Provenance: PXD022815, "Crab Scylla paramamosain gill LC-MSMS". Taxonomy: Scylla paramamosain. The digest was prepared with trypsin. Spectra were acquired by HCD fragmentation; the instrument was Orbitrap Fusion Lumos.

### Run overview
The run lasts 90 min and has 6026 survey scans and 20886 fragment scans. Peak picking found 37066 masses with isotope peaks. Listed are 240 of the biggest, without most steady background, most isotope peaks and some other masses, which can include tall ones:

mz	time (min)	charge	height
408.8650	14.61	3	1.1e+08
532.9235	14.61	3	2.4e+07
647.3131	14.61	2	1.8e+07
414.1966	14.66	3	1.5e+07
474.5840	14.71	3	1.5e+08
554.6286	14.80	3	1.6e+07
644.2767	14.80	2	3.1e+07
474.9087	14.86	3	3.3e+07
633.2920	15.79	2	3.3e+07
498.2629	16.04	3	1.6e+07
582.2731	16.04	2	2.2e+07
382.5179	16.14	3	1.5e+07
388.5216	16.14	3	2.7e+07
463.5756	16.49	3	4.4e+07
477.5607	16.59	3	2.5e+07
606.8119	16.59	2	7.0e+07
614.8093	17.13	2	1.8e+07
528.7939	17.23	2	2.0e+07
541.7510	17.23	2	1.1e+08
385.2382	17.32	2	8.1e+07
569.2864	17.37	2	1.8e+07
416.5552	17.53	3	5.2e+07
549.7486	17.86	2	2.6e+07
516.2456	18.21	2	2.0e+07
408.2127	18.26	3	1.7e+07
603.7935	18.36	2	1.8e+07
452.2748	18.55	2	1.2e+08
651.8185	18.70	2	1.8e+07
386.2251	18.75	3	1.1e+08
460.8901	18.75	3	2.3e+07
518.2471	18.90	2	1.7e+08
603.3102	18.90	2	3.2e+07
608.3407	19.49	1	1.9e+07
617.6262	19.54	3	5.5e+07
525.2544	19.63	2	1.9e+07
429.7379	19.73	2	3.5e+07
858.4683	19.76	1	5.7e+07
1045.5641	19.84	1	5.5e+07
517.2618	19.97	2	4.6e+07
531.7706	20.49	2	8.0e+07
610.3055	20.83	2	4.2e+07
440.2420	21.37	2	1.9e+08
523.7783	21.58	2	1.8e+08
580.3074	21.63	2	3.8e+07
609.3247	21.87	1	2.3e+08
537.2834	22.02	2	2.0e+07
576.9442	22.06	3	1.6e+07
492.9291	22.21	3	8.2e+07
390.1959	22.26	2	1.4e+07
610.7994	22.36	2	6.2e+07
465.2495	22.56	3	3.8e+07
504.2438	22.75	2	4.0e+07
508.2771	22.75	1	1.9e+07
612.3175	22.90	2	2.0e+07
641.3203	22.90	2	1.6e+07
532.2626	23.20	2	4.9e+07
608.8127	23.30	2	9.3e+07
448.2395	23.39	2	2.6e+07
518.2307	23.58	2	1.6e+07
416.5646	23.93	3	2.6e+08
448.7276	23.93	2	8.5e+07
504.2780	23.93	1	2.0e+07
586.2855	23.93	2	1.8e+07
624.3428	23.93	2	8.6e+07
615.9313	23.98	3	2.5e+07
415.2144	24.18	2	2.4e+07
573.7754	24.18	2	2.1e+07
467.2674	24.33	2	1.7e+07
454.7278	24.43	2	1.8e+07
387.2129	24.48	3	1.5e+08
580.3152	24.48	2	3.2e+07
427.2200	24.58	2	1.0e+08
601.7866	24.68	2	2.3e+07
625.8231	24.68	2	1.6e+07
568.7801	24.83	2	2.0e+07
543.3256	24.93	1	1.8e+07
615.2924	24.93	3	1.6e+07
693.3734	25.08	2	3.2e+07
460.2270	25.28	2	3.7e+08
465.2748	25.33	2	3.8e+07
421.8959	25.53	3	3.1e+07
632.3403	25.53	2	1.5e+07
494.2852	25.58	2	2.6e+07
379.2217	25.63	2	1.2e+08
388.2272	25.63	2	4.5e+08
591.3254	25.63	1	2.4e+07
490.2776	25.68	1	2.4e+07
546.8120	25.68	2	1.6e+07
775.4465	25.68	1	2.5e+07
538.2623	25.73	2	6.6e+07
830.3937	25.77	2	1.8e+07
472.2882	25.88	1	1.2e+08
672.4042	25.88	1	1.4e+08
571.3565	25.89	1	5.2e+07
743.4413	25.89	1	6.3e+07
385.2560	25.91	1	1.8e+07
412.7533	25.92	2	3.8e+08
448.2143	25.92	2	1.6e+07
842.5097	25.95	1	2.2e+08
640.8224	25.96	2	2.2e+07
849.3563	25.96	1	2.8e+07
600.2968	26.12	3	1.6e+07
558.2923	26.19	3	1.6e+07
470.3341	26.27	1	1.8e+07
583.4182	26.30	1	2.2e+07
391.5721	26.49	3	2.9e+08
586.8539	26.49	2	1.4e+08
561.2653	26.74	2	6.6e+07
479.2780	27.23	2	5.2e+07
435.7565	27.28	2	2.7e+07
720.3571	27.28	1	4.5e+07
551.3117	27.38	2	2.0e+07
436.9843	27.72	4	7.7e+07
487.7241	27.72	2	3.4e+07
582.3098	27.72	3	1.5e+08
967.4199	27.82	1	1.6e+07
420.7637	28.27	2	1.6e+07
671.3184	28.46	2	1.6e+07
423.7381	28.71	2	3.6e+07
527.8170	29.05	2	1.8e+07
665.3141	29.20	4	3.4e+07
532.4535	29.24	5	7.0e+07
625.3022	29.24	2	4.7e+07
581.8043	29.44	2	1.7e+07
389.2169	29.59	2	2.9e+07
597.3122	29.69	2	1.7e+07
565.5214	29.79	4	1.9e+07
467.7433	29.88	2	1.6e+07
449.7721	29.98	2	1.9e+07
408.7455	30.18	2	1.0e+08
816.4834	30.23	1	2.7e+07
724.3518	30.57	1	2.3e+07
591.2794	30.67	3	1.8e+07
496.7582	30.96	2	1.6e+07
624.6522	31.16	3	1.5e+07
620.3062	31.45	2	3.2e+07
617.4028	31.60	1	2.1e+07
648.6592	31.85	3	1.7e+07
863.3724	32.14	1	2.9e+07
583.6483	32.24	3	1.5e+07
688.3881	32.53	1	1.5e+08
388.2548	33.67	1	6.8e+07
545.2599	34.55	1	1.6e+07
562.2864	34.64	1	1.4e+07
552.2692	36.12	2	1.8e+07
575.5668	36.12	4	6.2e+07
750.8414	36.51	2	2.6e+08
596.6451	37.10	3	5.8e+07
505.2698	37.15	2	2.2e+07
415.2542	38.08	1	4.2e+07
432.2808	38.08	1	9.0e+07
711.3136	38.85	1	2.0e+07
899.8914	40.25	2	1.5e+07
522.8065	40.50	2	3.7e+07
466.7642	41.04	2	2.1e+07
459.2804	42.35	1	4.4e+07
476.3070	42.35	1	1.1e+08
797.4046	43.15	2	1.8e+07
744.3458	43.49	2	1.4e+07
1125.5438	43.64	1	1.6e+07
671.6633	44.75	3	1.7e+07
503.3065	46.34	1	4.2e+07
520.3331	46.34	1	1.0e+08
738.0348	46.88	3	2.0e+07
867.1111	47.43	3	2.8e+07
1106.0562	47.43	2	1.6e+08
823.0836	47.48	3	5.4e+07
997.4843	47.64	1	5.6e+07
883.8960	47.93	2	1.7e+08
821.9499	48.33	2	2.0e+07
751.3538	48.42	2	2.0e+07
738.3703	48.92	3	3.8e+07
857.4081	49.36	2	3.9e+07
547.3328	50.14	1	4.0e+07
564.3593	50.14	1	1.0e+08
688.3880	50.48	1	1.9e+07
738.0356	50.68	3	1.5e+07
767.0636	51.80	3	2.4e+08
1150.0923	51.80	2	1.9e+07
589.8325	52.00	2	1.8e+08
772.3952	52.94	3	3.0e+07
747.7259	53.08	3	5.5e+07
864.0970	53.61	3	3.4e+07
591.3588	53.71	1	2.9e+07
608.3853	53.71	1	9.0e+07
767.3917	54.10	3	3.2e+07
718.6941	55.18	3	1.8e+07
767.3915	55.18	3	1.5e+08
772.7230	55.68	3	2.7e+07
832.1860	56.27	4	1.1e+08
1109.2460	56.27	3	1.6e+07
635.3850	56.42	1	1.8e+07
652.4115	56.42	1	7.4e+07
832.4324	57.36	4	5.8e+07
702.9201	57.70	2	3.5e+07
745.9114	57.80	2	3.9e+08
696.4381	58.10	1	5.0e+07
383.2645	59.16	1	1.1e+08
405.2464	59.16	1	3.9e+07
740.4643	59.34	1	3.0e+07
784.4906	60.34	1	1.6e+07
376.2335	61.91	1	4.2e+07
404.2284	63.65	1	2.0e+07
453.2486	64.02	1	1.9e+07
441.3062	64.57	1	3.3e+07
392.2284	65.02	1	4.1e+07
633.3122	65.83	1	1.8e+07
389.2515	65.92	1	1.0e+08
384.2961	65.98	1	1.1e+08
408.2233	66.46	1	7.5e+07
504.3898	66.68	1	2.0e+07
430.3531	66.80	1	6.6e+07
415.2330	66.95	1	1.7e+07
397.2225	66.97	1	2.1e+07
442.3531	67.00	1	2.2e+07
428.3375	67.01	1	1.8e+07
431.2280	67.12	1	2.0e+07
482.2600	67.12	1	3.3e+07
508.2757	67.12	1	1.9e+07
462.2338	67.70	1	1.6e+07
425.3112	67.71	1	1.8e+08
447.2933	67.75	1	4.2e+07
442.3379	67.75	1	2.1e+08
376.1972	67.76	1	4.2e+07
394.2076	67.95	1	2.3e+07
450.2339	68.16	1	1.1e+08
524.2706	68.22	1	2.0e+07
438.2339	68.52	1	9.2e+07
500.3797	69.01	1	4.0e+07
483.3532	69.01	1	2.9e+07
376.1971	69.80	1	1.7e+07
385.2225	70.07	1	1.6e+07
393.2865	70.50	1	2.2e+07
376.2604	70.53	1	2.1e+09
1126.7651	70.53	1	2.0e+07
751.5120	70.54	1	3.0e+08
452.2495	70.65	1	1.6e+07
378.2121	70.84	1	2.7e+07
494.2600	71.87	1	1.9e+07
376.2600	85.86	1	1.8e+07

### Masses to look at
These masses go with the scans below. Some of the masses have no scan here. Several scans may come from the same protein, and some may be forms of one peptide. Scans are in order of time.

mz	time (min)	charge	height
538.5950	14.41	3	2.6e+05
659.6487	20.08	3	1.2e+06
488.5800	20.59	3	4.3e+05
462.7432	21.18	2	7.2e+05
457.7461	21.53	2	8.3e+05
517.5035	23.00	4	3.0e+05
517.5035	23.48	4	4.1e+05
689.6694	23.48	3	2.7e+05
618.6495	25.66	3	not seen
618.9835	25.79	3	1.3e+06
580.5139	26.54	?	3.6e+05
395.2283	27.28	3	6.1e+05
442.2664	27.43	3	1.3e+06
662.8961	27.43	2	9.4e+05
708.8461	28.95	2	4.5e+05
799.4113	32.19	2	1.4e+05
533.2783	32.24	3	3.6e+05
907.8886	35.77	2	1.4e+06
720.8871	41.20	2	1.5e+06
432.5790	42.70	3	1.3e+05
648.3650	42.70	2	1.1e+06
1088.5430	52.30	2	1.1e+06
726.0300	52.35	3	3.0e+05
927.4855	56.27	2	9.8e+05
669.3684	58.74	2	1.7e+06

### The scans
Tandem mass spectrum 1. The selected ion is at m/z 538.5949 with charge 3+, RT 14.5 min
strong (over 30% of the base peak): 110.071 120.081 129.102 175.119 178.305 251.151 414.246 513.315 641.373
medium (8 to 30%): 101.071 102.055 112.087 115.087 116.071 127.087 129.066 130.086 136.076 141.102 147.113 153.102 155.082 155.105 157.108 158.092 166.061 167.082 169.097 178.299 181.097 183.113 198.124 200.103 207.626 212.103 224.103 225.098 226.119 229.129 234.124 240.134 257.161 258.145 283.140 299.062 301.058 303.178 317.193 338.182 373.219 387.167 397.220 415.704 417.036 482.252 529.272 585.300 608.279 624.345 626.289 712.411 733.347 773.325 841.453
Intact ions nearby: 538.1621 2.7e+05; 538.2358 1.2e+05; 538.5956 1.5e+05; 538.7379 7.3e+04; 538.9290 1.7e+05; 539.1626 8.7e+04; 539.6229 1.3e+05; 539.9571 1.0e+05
Suggested sequence: IHSSSNM(ox)EAQVPAAR
Confidence: 99%
Other possibilities: nothing close
Protein: PPIase cyclophilin-type domain-containing protein (O3P69_008685, A0AAW0SMK6)
Annotation:
y1	175.119
y3	317.193
y4	414.246
y4²⁺	207.626
y5	513.315
y5²⁺	257.161
y6	641.373
y7	712.411
y8	841.453
b2	251.151
b3	338.182
b6	626.289
b7	773.325
b7²⁺	387.167
y1-H2O	157.108
y1-NH3	158.092
y2-NH3	229.129
y4-NH3	397.220
y6-NH3	624.345
b6-H2O	608.279
internal PA-CO	141.102
internal PA	169.097
internal AQ	200.103
internal HS	225.098
internal PAA	240.134
Imm-Q	101.071
Imm-E	102.055
Imm-H	110.071
Imm-R-NH3	112.087

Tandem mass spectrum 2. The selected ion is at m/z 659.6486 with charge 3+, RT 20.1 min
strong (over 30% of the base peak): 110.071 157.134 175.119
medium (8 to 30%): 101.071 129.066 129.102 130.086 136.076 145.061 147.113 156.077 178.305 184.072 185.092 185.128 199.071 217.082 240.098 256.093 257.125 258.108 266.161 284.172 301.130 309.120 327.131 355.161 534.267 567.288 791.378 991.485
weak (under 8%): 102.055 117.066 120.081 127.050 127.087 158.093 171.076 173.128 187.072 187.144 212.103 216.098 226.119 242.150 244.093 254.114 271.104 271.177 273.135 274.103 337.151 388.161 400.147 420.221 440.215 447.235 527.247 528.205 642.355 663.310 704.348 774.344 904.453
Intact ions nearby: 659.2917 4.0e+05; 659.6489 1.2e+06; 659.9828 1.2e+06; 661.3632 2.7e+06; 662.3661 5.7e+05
Suggested sequence: AIGSGSEGAQQSLQESYHK
Confidence: 99%
Other possibilities: nothing close
Protein: Proteasome subunit alpha type-5 (O3P69_007034, A0AAW0V592)
Annotation:
y1	147.113
y2	284.172
y3	447.235
y4	534.267
y5	663.310
y7	904.453
y8	991.485
b2	185.128
b3	242.150
y1-H2O	129.102
y1-NH3	130.086
y2-H2O	266.161
y6-NH3	774.344
a2	157.134
internal GS-CO	117.066
internal GS-H2O	127.050
internal GA	129.066
internal GS	145.061
internal EG	187.072
internal SE-H2O	199.071
internal QS	216.098
internal SE	217.082
internal QE-H2O	240.098
internal GSE-H2O	256.093
internal QQ	257.125
internal QE	258.108
internal YH-CO	273.135
internal GSE	274.103
internal YH	301.130
internal SYH	388.161
Imm-Q	101.071
Imm-E	102.055
Imm-H	110.071
Imm-Y	136.076

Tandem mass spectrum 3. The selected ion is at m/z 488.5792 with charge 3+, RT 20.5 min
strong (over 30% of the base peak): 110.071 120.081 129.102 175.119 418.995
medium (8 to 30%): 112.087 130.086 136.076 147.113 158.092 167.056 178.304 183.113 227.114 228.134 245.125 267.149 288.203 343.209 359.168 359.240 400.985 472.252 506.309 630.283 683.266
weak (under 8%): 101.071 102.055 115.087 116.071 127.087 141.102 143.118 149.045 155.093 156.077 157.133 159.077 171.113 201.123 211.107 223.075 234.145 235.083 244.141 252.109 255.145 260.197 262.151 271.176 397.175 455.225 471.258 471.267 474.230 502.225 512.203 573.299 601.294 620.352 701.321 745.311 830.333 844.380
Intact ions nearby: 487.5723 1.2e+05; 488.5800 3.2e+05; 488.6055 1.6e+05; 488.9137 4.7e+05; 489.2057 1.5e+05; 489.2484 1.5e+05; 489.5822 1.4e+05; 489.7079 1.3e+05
Suggested sequence: VSREEQDNFALR
Confidence: 99%
Other possibilities: nothing close
Protein: Trifunctional enzyme subunit beta, mitochondrial (O3P69_006946, A0AAW0U3G7)
Annotation:
y1	175.119
y2	288.203
y3	359.240
y4	506.309
y5	620.352
b3	343.209
b4	472.252
b5	601.294
b7	844.380
y1-NH3	158.092
y2-NH3	271.176
b4-NH3	455.225
a5	573.299
internal SREE	502.225
Imm-Q	101.071
Imm-E	102.055
Imm-R-NH3	112.087
Imm-F	120.081

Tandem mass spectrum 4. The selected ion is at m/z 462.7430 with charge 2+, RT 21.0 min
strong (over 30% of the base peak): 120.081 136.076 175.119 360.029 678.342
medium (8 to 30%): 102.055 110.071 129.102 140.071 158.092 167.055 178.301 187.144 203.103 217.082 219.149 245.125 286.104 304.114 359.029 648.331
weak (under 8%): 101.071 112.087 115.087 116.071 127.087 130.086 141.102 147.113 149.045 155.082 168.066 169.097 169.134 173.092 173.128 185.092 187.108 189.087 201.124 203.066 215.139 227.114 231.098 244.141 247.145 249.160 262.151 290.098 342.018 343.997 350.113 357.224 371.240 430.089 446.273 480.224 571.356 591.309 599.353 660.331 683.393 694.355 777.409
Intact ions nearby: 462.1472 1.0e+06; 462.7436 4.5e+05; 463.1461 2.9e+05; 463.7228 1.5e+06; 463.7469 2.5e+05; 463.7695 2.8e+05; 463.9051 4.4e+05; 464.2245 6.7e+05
Suggested sequence: FVSESLSR
Confidence: 98%
Other possibilities: nothing close
Protein: 3-hydroxyacyl-CoA dehydrogenase (O3P69_016416, A0AAW0TFN9)
Annotation:
y1	175.119
y2	262.151
y5	591.309
y6	678.342
y7	777.409
b2	247.145
y1-NH3	158.092
y2-H2O	244.141
y2-NH3	245.125
y3-H2O	357.224
y6-H2O	660.331
a2	219.149
internal SES-H2O	286.104
internal SES	304.114
Imm-E	102.055
Imm-R-NH3	112.087
Imm-F	120.081

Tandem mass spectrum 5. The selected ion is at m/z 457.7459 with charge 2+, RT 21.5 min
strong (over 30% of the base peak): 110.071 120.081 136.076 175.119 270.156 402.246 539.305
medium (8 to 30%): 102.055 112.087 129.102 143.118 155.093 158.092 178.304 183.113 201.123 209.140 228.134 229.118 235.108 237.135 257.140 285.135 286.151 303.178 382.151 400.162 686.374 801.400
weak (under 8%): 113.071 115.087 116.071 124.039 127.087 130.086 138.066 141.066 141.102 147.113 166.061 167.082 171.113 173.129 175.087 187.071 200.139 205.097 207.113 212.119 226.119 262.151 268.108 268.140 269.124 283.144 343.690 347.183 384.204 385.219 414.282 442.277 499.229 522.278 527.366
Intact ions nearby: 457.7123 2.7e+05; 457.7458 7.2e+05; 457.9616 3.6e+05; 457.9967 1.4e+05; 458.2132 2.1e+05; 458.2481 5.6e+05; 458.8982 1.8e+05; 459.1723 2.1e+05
Suggested sequence: IDFHVQR
Confidence: 99%
Other possibilities: nothing close
Protein: Rho GDP-dissociation inhibitor 3 (O3P69_002348, A0AAW0V6U8)
Annotation:
y1	175.119
y2	303.178
y3	402.246
y4	539.305
y4²⁺	270.156
y5	686.374
y5²⁺	343.690
y6	801.400
b2	229.118
y1-NH3	158.092
y2-NH3	286.151
y3-NH3	385.219
y4-NH3	522.278
a2	201.123
internal VQ-CO	200.139
internal HV-CO	209.140
internal VQ	228.134
internal HV	237.135
internal FH-CO	257.140
internal FH	285.135
internal FHV	384.204
internal DFH	400.162
internal DFHV	499.229
Imm-H	110.071
Imm-R-NH3	112.087
Imm-F	120.081

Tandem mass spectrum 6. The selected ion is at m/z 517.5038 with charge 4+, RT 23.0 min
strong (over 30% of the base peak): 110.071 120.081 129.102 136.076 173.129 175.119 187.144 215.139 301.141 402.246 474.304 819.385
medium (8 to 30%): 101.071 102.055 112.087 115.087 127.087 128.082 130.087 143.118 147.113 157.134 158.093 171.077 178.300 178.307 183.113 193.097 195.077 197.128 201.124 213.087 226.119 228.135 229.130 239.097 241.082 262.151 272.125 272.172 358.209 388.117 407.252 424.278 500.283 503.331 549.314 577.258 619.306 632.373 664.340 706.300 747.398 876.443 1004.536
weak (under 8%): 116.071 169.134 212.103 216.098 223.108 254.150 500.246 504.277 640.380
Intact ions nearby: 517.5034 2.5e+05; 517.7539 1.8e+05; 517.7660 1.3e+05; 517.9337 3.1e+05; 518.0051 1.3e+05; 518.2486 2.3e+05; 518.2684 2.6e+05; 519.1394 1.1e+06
Suggested sequence: SLQEM(ox)IETDKEDESLRK
Confidence: 90%
Other possibilities: nothing close
Protein: Rho GDP-dissociation inhibitor 3 (O3P69_002348, A0AAW0V6U8)
Annotation:
y1	147.113
y4	503.331
y5	632.373
y6	747.398
y7	876.443
y8	1004.536
b2	201.124
y1-H2O	129.102
y1-NH3	130.087
b2-H2O	183.113
a2	173.129
Imm-Q	101.071
Imm-E	102.055
Imm-R-NH3	112.087

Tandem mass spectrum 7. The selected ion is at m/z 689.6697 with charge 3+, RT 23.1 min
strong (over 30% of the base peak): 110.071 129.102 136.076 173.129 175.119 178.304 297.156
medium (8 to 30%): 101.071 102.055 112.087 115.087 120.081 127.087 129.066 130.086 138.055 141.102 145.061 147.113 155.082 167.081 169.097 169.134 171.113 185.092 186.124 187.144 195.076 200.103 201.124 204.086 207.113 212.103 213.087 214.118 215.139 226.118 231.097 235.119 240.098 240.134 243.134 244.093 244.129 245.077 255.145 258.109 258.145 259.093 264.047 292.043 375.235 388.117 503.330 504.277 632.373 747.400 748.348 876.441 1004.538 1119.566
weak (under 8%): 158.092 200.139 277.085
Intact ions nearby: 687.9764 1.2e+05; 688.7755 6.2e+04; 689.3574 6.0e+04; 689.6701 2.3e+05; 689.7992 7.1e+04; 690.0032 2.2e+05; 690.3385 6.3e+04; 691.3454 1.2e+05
Same neutral mass as scan 6, at another charge and at about the same time. The peaks in common include scan 6's b2, y1, y4, y5, y6, y7 and y8.
Suggested sequence: SLQEM(ox)IETDKEDESLRK
Confidence: 99%
Other possibilities: nothing close
Protein: Rho GDP-dissociation inhibitor 3 (O3P69_002348, A0AAW0V6U8)
Annotation:
y1	147.113
y4	503.330
y5	632.373
y6	747.400
y7	876.441
y8	1004.538
y9	1119.566
b2	201.124
y1-H2O	129.102
y1-NH3	130.086
y3-NH3²⁺	200.139
a2	173.129
Imm-Q	101.071
Imm-E	102.055
Imm-R-NH3	112.087

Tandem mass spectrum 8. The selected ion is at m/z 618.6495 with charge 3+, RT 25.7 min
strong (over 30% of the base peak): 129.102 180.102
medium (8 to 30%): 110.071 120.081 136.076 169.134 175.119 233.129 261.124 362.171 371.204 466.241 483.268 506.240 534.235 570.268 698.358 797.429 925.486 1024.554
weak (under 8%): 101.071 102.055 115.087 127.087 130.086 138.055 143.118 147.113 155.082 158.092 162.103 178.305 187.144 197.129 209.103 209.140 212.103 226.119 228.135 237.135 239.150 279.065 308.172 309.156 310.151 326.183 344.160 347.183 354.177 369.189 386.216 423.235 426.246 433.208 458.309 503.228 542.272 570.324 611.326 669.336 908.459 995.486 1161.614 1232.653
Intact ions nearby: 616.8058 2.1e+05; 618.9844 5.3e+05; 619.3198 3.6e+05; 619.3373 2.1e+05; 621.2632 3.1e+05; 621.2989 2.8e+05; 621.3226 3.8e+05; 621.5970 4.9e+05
Suggested sequence: LM(ox)PYTAHVQVSQPPNR
Confidence: 99%
Other possibilities: nothing close
Protein: Xylose isomerase-like TIM barrel domain-containing protein (O3P69_012787, A0AAW0SDM0)
Annotation:
y1	175.119
y3	386.216
y4	483.268
y5	611.326
y6	698.358
y7	797.429
y8	925.486
y9	1024.554
y10	1161.614
y11	1232.653
b2	261.124
y1-NH3	158.092
y3-NH3	369.189
y4-NH3	466.241
y8-NH3	908.459
b2-CH4SO	197.129
b4-H2O	503.228
a2	233.129
internal AHV	308.172
internal PPN	309.156
internal TAH	310.151
internal PYT-H2O	344.160
internal PYT	362.171
internal PYTA	433.208
internal PYTAH	570.268
internal PYTAHV	669.336
Imm-Q	101.071
Imm-H	110.071
Imm-Y	136.076

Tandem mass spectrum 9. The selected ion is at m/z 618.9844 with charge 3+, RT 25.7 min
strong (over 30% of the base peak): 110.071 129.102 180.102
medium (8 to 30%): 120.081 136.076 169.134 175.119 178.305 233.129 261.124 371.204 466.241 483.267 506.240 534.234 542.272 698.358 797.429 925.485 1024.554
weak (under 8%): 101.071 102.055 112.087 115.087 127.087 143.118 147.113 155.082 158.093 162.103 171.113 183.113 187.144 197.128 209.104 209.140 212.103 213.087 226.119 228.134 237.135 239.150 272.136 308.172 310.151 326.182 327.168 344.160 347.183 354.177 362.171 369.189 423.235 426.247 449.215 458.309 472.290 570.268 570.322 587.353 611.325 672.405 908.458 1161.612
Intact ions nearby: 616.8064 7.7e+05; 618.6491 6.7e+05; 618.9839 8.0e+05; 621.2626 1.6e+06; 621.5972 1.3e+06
Suggested sequence: LM(ox)PYTAHVQVSQPPNR as its M+1 isotope
Confidence: 95%
Other possibilities: nothing close
Protein: Xylose isomerase-like TIM barrel domain-containing protein (O3P69_012787, A0AAW0SDM0)
Annotation:
y1	175.119
y4	483.267
y5	611.325
y6	698.358
y7	797.429
y8	925.485
y9	1024.554
y10	1161.612
b2	261.124
y1-NH3	158.093
y2-NH3	272.136
y3-NH3	369.189
y4-NH3	466.241
y8-NH3	908.458
b2-CH4SO	197.128
a2	233.129
internal AHV	308.172
internal TAH	310.151
internal PYT-H2O	344.160
internal PYT	362.171
internal PYTAH	570.268
Imm-Q	101.071
Imm-H	110.071
Imm-R-NH3	112.087
Imm-Y	136.076

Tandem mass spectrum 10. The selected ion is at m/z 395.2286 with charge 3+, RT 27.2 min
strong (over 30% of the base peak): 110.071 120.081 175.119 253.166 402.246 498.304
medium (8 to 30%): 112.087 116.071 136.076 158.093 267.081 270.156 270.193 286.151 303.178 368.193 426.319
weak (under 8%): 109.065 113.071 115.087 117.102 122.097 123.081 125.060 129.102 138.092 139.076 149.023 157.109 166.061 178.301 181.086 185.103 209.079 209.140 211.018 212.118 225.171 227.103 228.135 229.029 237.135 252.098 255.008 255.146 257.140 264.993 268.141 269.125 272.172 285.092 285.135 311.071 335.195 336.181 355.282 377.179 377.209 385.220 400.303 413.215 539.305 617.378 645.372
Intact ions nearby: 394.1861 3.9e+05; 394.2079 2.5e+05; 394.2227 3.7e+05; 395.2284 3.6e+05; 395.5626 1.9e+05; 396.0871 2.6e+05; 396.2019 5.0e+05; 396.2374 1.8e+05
Against scan 5, this peptide measures about 269.19 Da heavier. Recurring here: that scan's y1, y2, y3, y4 and y4²⁺. Shifted by that mass: that scan's b2 to 498.304 (b4 here).
Suggested sequence: IRIDFHVQR
Confidence: 99%
Other possibilities: nothing close
Protein: Rho GDP-dissociation inhibitor 3 (O3P69_002348, A0AAW0V6U8)
Annotation:
y1	175.119
y2	303.178
y3	402.246
y4	539.305
y4²⁺	270.156
b2	270.193
b4	498.304
b5	645.372
y1-H2O	157.109
y1-NH3	158.093
y2-NH3	286.151
y3-NH3	385.220
b2-NH3	253.166
a3	355.282
a5	617.378
internal HV-CO	209.140
internal VQ	228.135
internal HV	237.135
internal FH-CO	257.140
internal FH	285.135
Imm-H	110.071
Imm-R-NH3	112.087
Imm-F	120.081

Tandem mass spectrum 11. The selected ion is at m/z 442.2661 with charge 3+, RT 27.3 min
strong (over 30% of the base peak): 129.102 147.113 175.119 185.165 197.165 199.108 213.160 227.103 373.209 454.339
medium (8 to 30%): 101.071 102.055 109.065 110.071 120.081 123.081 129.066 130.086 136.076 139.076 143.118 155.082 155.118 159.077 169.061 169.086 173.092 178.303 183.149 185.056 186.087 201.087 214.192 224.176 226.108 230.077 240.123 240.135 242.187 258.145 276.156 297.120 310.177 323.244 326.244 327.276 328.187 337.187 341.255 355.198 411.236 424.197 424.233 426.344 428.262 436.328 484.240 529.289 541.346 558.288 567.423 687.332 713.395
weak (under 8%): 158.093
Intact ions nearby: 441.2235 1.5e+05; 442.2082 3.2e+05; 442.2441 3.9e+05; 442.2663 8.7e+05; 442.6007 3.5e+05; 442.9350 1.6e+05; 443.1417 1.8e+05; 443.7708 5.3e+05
Suggested sequence: KLVLLAEGQPEK
Confidence: 99%
Other possibilities: nothing close
Protein: Rho GDP-dissociation inhibitor 3 (O3P69_002348, A0AAW0V6U8)
Annotation:
y1	147.113
y2	276.156
y3	373.209
y5	558.288
y6	687.332
b2	242.187
b3	341.255
b4	454.339
b5	567.423
y1-H2O	129.102
y1-NH3	130.086
y2-H2O	258.145
y3-H2O	355.198
y4-NH3	484.240
b2-H2O	224.176
b3-H2O	323.244
b4-H2O	436.328
a2	214.192
a4	426.344
internal LVL	326.244
Imm-Q	101.071
Imm-E	102.055

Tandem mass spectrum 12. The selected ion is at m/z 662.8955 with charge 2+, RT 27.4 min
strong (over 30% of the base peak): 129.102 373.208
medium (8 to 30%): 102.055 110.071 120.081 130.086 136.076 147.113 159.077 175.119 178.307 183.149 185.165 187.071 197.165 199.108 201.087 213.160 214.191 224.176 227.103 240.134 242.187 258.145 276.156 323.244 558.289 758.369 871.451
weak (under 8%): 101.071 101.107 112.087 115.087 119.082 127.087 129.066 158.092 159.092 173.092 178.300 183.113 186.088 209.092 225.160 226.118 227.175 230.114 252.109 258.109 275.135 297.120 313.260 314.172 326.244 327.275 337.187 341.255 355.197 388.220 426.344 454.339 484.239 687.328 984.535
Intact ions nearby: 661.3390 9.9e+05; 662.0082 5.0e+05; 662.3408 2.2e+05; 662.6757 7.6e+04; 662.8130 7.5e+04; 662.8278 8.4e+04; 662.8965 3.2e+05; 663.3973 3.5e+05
Same neutral mass as scan 11, at another charge and at about the same time. Recurring here: scan 11's b2, b3, b4, y1, y2, y3, y5 and y6.
Suggested sequence: KLVLLAEGQPEK
Confidence: 99%
Other possibilities: nothing close
Protein: Rho GDP-dissociation inhibitor 3 (O3P69_002348, A0AAW0V6U8)
Annotation:
y1	147.113
y2	276.156
y3	373.208
y5	558.289
y6	687.328
y7	758.369
y8	871.451
y9	984.535
b2	242.187
b3	341.255
b4	454.339
y1-H2O	129.102
y1-NH3	130.086
y2-H2O	258.145
y3-H2O	355.197
y4-NH3	484.239
b2-H2O	224.176
b2-NH3	225.160
b3-H2O	323.244
a1	101.107
a2	214.191
a3	313.260
a4	426.344
internal AEG	258.109
internal LAE	314.172
internal LVL	326.244
Imm-Q	101.071
Imm-E	102.055

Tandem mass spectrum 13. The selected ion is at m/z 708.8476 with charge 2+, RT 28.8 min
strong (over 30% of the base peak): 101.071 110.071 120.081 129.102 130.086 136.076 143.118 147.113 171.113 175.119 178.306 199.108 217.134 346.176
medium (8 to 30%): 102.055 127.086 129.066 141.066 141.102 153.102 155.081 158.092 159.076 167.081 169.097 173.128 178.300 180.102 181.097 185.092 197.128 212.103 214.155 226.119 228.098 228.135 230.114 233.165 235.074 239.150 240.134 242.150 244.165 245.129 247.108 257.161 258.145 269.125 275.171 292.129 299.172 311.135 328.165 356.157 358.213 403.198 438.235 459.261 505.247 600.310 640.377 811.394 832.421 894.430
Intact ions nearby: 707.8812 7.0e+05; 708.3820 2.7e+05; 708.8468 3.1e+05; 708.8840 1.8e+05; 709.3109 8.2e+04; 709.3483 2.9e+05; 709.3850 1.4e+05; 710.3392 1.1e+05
Suggested sequence: TPFLM(ox)SGTQYQK
Confidence: 90%
Other possibilities: nothing close
Protein: Trifunctional enzyme subunit beta, mitochondrial (O3P69_006946, A0AAW0U3G7)
Annotation:
y1	147.113
y2	275.171
y3	438.235
y7	811.394
b2	199.108
b3	346.176
b4	459.261
y1-H2O	129.102
y1-NH3	130.086
y2-H2O	257.161
y2-NH3	258.145
y8-CH4SO	894.430
b2-H2O	181.097
b3-H2O	328.165
a2	171.113
internal PFL	358.213
internal PFLM(ox)	505.247
Imm-Q	101.071
Imm-F	120.081
Imm-Y	136.076

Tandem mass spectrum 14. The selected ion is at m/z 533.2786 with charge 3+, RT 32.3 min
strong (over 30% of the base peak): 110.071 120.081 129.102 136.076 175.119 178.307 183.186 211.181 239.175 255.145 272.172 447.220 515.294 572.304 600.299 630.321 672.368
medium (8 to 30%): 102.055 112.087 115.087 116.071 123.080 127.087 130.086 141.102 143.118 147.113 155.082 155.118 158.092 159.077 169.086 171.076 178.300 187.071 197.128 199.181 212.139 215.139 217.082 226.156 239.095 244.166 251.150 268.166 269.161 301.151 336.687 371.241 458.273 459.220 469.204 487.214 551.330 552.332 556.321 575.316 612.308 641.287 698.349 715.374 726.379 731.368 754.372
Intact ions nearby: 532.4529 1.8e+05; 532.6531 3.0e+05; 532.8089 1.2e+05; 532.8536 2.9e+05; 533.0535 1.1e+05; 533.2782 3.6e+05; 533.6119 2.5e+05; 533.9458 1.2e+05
Suggested sequence: KGDGEIPGLTDGSVPR
Confidence: 99%
Other possibilities: nothing close
Protein: 40S ribosomal protein S6 (O3P69_016001, A0AAW0TB52)
Annotation:
y1	175.119
y2	272.172
y3	371.241
y4	458.273
y5	515.294
y6	630.321
y7	731.368
b3	301.151
b5	487.214
b6	600.299
b8	754.372
y1-NH3	158.092
y2-NH3	255.145
y6-H2O	612.308
b4-NH3²⁺	171.076
b5-H2O	469.204
a5	459.220
a6	572.304
a8	726.379
internal IPG	268.166
Imm-E	102.055
Imm-R-NH3	112.087

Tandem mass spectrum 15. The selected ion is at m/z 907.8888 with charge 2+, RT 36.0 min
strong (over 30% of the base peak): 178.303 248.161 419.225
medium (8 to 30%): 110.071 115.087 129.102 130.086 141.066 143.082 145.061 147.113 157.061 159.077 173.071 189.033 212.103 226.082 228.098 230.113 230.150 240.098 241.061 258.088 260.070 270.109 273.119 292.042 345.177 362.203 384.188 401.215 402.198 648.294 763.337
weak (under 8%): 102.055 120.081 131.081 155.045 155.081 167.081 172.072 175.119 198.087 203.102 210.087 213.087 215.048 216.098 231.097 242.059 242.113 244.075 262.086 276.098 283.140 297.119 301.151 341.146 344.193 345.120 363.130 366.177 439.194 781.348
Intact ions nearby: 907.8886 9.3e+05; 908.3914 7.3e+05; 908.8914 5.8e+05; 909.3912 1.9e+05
Suggested sequence: unassigned

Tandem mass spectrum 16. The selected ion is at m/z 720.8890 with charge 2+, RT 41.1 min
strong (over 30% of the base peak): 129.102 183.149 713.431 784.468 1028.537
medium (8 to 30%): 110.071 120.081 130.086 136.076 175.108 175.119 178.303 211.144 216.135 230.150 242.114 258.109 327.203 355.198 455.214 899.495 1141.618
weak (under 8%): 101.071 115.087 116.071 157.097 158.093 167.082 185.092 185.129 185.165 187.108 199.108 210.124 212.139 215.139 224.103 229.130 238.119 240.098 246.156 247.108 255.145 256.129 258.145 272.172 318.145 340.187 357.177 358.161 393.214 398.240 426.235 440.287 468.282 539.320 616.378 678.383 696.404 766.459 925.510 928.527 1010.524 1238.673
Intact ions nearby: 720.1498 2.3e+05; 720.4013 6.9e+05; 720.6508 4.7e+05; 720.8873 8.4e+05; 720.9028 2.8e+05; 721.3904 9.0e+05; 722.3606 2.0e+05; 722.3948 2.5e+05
Suggested sequence: TTPIEDAPSGLIAR
Confidence: 99%
Other possibilities: nothing close
Protein: Rho GDP-dissociation inhibitor 3 (O3P69_002348, A0AAW0V6U8)
Annotation:
y1	175.119
y2	246.156
y6	616.378
y7	713.431
y8	784.468
y9	899.495
y10	1028.537
y11	1141.618
y12	1238.673
y1-NH3	158.093
y2-NH3	229.130
y7-NH3	696.404
y8-H2O	766.459
y10-H2O	1010.524
b2-H2O	185.092
a2	175.108
internal PSG-H2O	224.103
internal APS-H2O	238.119
internal PSG	242.114
internal APS	256.129
internal SGL	258.145
internal PIE	340.187
internal PSGL	355.198
internal IED	358.161
internal PIED	455.214
internal PSGLI	468.282
internal PSGLIA	539.320

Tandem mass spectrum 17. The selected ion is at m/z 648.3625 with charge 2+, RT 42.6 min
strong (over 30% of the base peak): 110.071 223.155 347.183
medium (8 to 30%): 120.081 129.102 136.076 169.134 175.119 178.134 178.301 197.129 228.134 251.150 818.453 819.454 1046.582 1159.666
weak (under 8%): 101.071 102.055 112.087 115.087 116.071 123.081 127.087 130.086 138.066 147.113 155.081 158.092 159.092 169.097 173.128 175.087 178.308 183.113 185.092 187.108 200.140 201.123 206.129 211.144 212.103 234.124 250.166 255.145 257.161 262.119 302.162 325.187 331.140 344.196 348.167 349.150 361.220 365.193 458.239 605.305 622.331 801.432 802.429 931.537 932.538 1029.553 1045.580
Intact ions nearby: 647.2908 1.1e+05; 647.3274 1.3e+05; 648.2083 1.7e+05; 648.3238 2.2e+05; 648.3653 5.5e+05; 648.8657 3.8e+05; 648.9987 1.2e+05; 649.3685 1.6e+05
Suggested sequence: HLNLPVFNSVR
Confidence: 99%
Other possibilities: nothing close
Protein: CoA-binding domain-containing protein (O3P69_001919, A0AAW0V0A2)
Annotation:
y1	175.119
y3	361.220
y5	622.331
y7	818.453
y8	931.537
y9	1045.580
b2	251.150
b3	365.193
y1-NH3	158.092
y2-NH3	257.161
y3-NH3	344.196
y4-NH3	458.239
y5-NH3	605.305
y7-NH3	801.432
b3-H2O	347.183
b3-NH3	348.167
a2	223.155
internal SV-H2O	169.097
internal PV-CO	169.134
internal SV	187.108
internal PV	197.129
internal LN-CO	200.140
internal LP	211.144
internal LN	228.134
internal FN-CO	234.124
internal FN	262.119
internal NLP	325.187
internal FNS-H2O	331.140
internal FNS	349.150
Imm-H	110.071
Imm-R-NH3	112.087
Imm-F	120.081

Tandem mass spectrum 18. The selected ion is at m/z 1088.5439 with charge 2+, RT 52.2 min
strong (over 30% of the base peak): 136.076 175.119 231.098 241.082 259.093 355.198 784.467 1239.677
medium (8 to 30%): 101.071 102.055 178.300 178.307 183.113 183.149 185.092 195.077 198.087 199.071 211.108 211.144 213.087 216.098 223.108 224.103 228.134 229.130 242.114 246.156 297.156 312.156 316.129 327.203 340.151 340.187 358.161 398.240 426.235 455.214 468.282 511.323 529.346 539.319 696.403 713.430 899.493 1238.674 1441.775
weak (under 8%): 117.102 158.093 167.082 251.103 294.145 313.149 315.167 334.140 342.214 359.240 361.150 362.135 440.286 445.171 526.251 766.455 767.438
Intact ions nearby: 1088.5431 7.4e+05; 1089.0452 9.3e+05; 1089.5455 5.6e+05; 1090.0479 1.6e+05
Against scan 16, this peptide measures about 735.31 Da heavier. Shared peaks include scan 16's y1, y2, y7, y8, y9 and y12.
Suggested sequence: EEVQSYTTPIEDAPSGLIAR
Confidence: 99%
Other possibilities: nothing close
Protein: Rho GDP-dissociation inhibitor 3 (O3P69_002348, A0AAW0V6U8)
Annotation:
y1	175.119
y2	246.156
y3	359.240
y5	529.346
y7	713.430
y8	784.467
y9	899.493
y12	1238.674
b2	259.093
b3	358.161
y1-NH3	158.093
y2-NH3	229.130
y3-NH3	342.214
y7-NH3	696.403
y8-H2O	766.455
y8-NH3	767.438
b2-H2O	241.082
b3-H2O	340.151
a1	102.055
a2	231.098
internal PS-H2O	167.082
internal PI-CO	183.149
internal PS	185.092
internal QS-H2O	198.087
internal PI	211.144
internal QS	216.098
internal SY-CO	223.108
internal PSG-H2O	224.103
internal VQ	228.134
internal PSG	242.114
internal SY	251.103
internal VQS-H2O	297.156
internal APSG	313.149
internal VQS	315.167
internal PIE	340.187
internal PSGL	355.198
internal PIED	455.214
internal PSGLI	468.282
internal PIEDA	526.251
internal PSGLIA	539.319
Imm-Q	101.071
Imm-Y	136.076
y12+i	1239.677

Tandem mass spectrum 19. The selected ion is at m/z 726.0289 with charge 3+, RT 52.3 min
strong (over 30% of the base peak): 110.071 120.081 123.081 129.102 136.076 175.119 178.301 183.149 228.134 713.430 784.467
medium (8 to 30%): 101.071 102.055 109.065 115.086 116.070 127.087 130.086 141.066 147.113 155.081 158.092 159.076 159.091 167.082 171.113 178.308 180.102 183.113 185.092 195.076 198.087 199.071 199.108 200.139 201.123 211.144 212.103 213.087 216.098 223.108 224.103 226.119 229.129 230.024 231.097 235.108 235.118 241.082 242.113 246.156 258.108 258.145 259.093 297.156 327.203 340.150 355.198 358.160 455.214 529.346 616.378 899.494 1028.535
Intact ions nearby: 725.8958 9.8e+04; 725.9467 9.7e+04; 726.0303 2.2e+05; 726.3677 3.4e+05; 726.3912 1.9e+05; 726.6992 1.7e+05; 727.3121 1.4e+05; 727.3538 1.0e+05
The same neutral mass as scan 18, at another charge and at about the same time. The peaks in common include that scan's b2, b3, y1, y2, y5, y7, y8 and y9.
Suggested sequence: EEVQSYTTPIEDAPSGLIAR
Confidence: 99%
Other possibilities: nothing close
Protein: Rho GDP-dissociation inhibitor 3 (O3P69_002348, A0AAW0V6U8)
Annotation:
y1	175.119
y2	246.156
y5	529.346
y6	616.378
y7	713.430
y8	784.467
y9	899.494
y10	1028.535
b2	259.093
b3	358.160
y1-NH3	158.092
y2-NH3	229.129
b2-H2O	241.082
b3-H2O	340.150
a1	102.055
a2	231.097
internal PSG-H2O	224.103
internal PSG	242.113
internal SGL	258.145
internal PSGL	355.198
internal PIED	455.214
Imm-Q	101.071
Imm-Y	136.076

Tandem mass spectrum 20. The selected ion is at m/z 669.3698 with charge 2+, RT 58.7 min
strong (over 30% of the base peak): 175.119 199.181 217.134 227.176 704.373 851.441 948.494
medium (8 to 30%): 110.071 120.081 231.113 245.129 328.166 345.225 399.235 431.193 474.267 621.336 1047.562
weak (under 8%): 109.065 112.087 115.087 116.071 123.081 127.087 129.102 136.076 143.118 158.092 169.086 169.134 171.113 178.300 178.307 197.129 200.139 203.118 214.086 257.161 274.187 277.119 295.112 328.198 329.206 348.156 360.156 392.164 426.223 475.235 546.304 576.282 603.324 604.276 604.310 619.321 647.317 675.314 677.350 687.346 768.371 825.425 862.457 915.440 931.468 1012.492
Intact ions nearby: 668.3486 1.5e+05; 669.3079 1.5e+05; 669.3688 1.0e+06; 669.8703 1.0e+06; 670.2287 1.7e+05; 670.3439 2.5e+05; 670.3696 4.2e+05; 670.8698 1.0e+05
Suggested sequence: LLVPFM(ox)FEAVR
Confidence: 99%
Other possibilities: nothing close
Protein: 3-hydroxyacyl-CoA dehydrogenase (O3P69_016416, A0AAW0TFN9)
Annotation:
y1	175.119
y2	274.187
y3	345.225
y4	474.267
y5	621.336
y6	768.371
y7	915.440
y8	1012.492
b2	227.176
y1-NH3	158.092
y2-NH3	257.161
y3-NH3	328.198
y5-H2O	603.324
y5-NH3	604.310
y6-CH4SO	704.373
y7-CH4SO	851.441
y8-CH4SO	948.494
y9-CH4SO	1047.562
a2	199.181
internal FEA	348.156
internal PFM(ox)	392.164
Imm-R-NH3	112.087
Imm-F	120.081

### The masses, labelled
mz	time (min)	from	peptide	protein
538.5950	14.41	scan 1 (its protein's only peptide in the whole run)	IHSSSNM(ox)EAQVPAAR	PPIase cyclophilin-type domain-containing protein (A0AAW0SMK6) (rests on one peptide)
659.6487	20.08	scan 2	AIGSGSEGAQQSLQESYHK	Proteasome subunit alpha type-5 (A0AAW0V592)
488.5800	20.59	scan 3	VSREEQDNFALR	Trifunctional enzyme subunit beta, mitochondrial (A0AAW0U3G7)
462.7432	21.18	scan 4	FVSESLSR	3-hydroxyacyl-CoA dehydrogenase (A0AAW0TFN9)
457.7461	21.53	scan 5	IDFHVQR	Rho GDP-dissociation inhibitor 3 (A0AAW0V6U8)
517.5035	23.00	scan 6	SLQEM(ox)IETDKEDESLRK	Rho GDP-dissociation inhibitor 3 (A0AAW0V6U8)
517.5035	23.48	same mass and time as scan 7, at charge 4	SLQEM(ox)IETDKEDESLRK	Rho GDP-dissociation inhibitor 3 (A0AAW0V6U8)
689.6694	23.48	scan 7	SLQEM(ox)IETDKEDESLRK	Rho GDP-dissociation inhibitor 3 (A0AAW0V6U8)
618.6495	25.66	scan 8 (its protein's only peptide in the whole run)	LM(ox)PYTAHVQVSQPPNR	Xylose isomerase-like TIM barrel domain-containing protein (A0AAW0SDM0) (rests on one peptide)
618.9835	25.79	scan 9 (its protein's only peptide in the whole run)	LM(ox)PYTAHVQVSQPPNR as its M+1 isotope	Xylose isomerase-like TIM barrel domain-containing protein (A0AAW0SDM0) (rests on one peptide)
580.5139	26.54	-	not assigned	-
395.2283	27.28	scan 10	IRIDFHVQR	Rho GDP-dissociation inhibitor 3 (A0AAW0V6U8)
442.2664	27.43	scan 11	KLVLLAEGQPEK	Rho GDP-dissociation inhibitor 3 (A0AAW0V6U8)
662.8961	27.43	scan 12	KLVLLAEGQPEK	Rho GDP-dissociation inhibitor 3 (A0AAW0V6U8)
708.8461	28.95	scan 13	TPFLM(ox)SGTQYQK	Trifunctional enzyme subunit beta, mitochondrial (A0AAW0U3G7)
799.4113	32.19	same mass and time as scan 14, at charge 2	KGDGEIPGLTDGSVPR	40S ribosomal protein S6 (A0AAW0TB52)
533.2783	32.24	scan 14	KGDGEIPGLTDGSVPR	40S ribosomal protein S6 (A0AAW0TB52)
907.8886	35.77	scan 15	not assigned	-
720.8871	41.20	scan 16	TTPIEDAPSGLIAR	Rho GDP-dissociation inhibitor 3 (A0AAW0V6U8)
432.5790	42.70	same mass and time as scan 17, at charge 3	HLNLPVFNSVR	CoA-binding domain-containing protein (A0AAW0V0A2)
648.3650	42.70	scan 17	HLNLPVFNSVR	CoA-binding domain-containing protein (A0AAW0V0A2)
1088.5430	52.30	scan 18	EEVQSYTTPIEDAPSGLIAR	Rho GDP-dissociation inhibitor 3 (A0AAW0V6U8)
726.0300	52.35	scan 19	EEVQSYTTPIEDAPSGLIAR	Rho GDP-dissociation inhibitor 3 (A0AAW0V6U8)
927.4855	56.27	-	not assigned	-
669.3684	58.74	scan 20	LLVPFM(ox)FEAVR	3-hydroxyacyl-CoA dehydrogenase (A0AAW0TFN9)

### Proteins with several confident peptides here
- Scans 3 and 13: 2 peptides of Trifunctional enzyme subunit beta, mitochondrial (O3P69_006946, A0AAW0U3G7). These scans cover residues 62-73 and 236-247 of its 478 residues.
- Scans 4 and 20: 2 peptides of 3-hydroxyacyl-CoA dehydrogenase (O3P69_016416, A0AAW0TFN9). These scans cover residues 86-93 and 216-226 of its 309 residues.
- Scans 5, 6, 7, 10, 11, 12, 16, 18 and 19: 6 peptides of Rho GDP-dissociation inhibitor 3 (O3P69_002348, A0AAW0V6U8). These scans cover residues 52-68, 96-107, 133-141 and 174-193 of its 224 residues.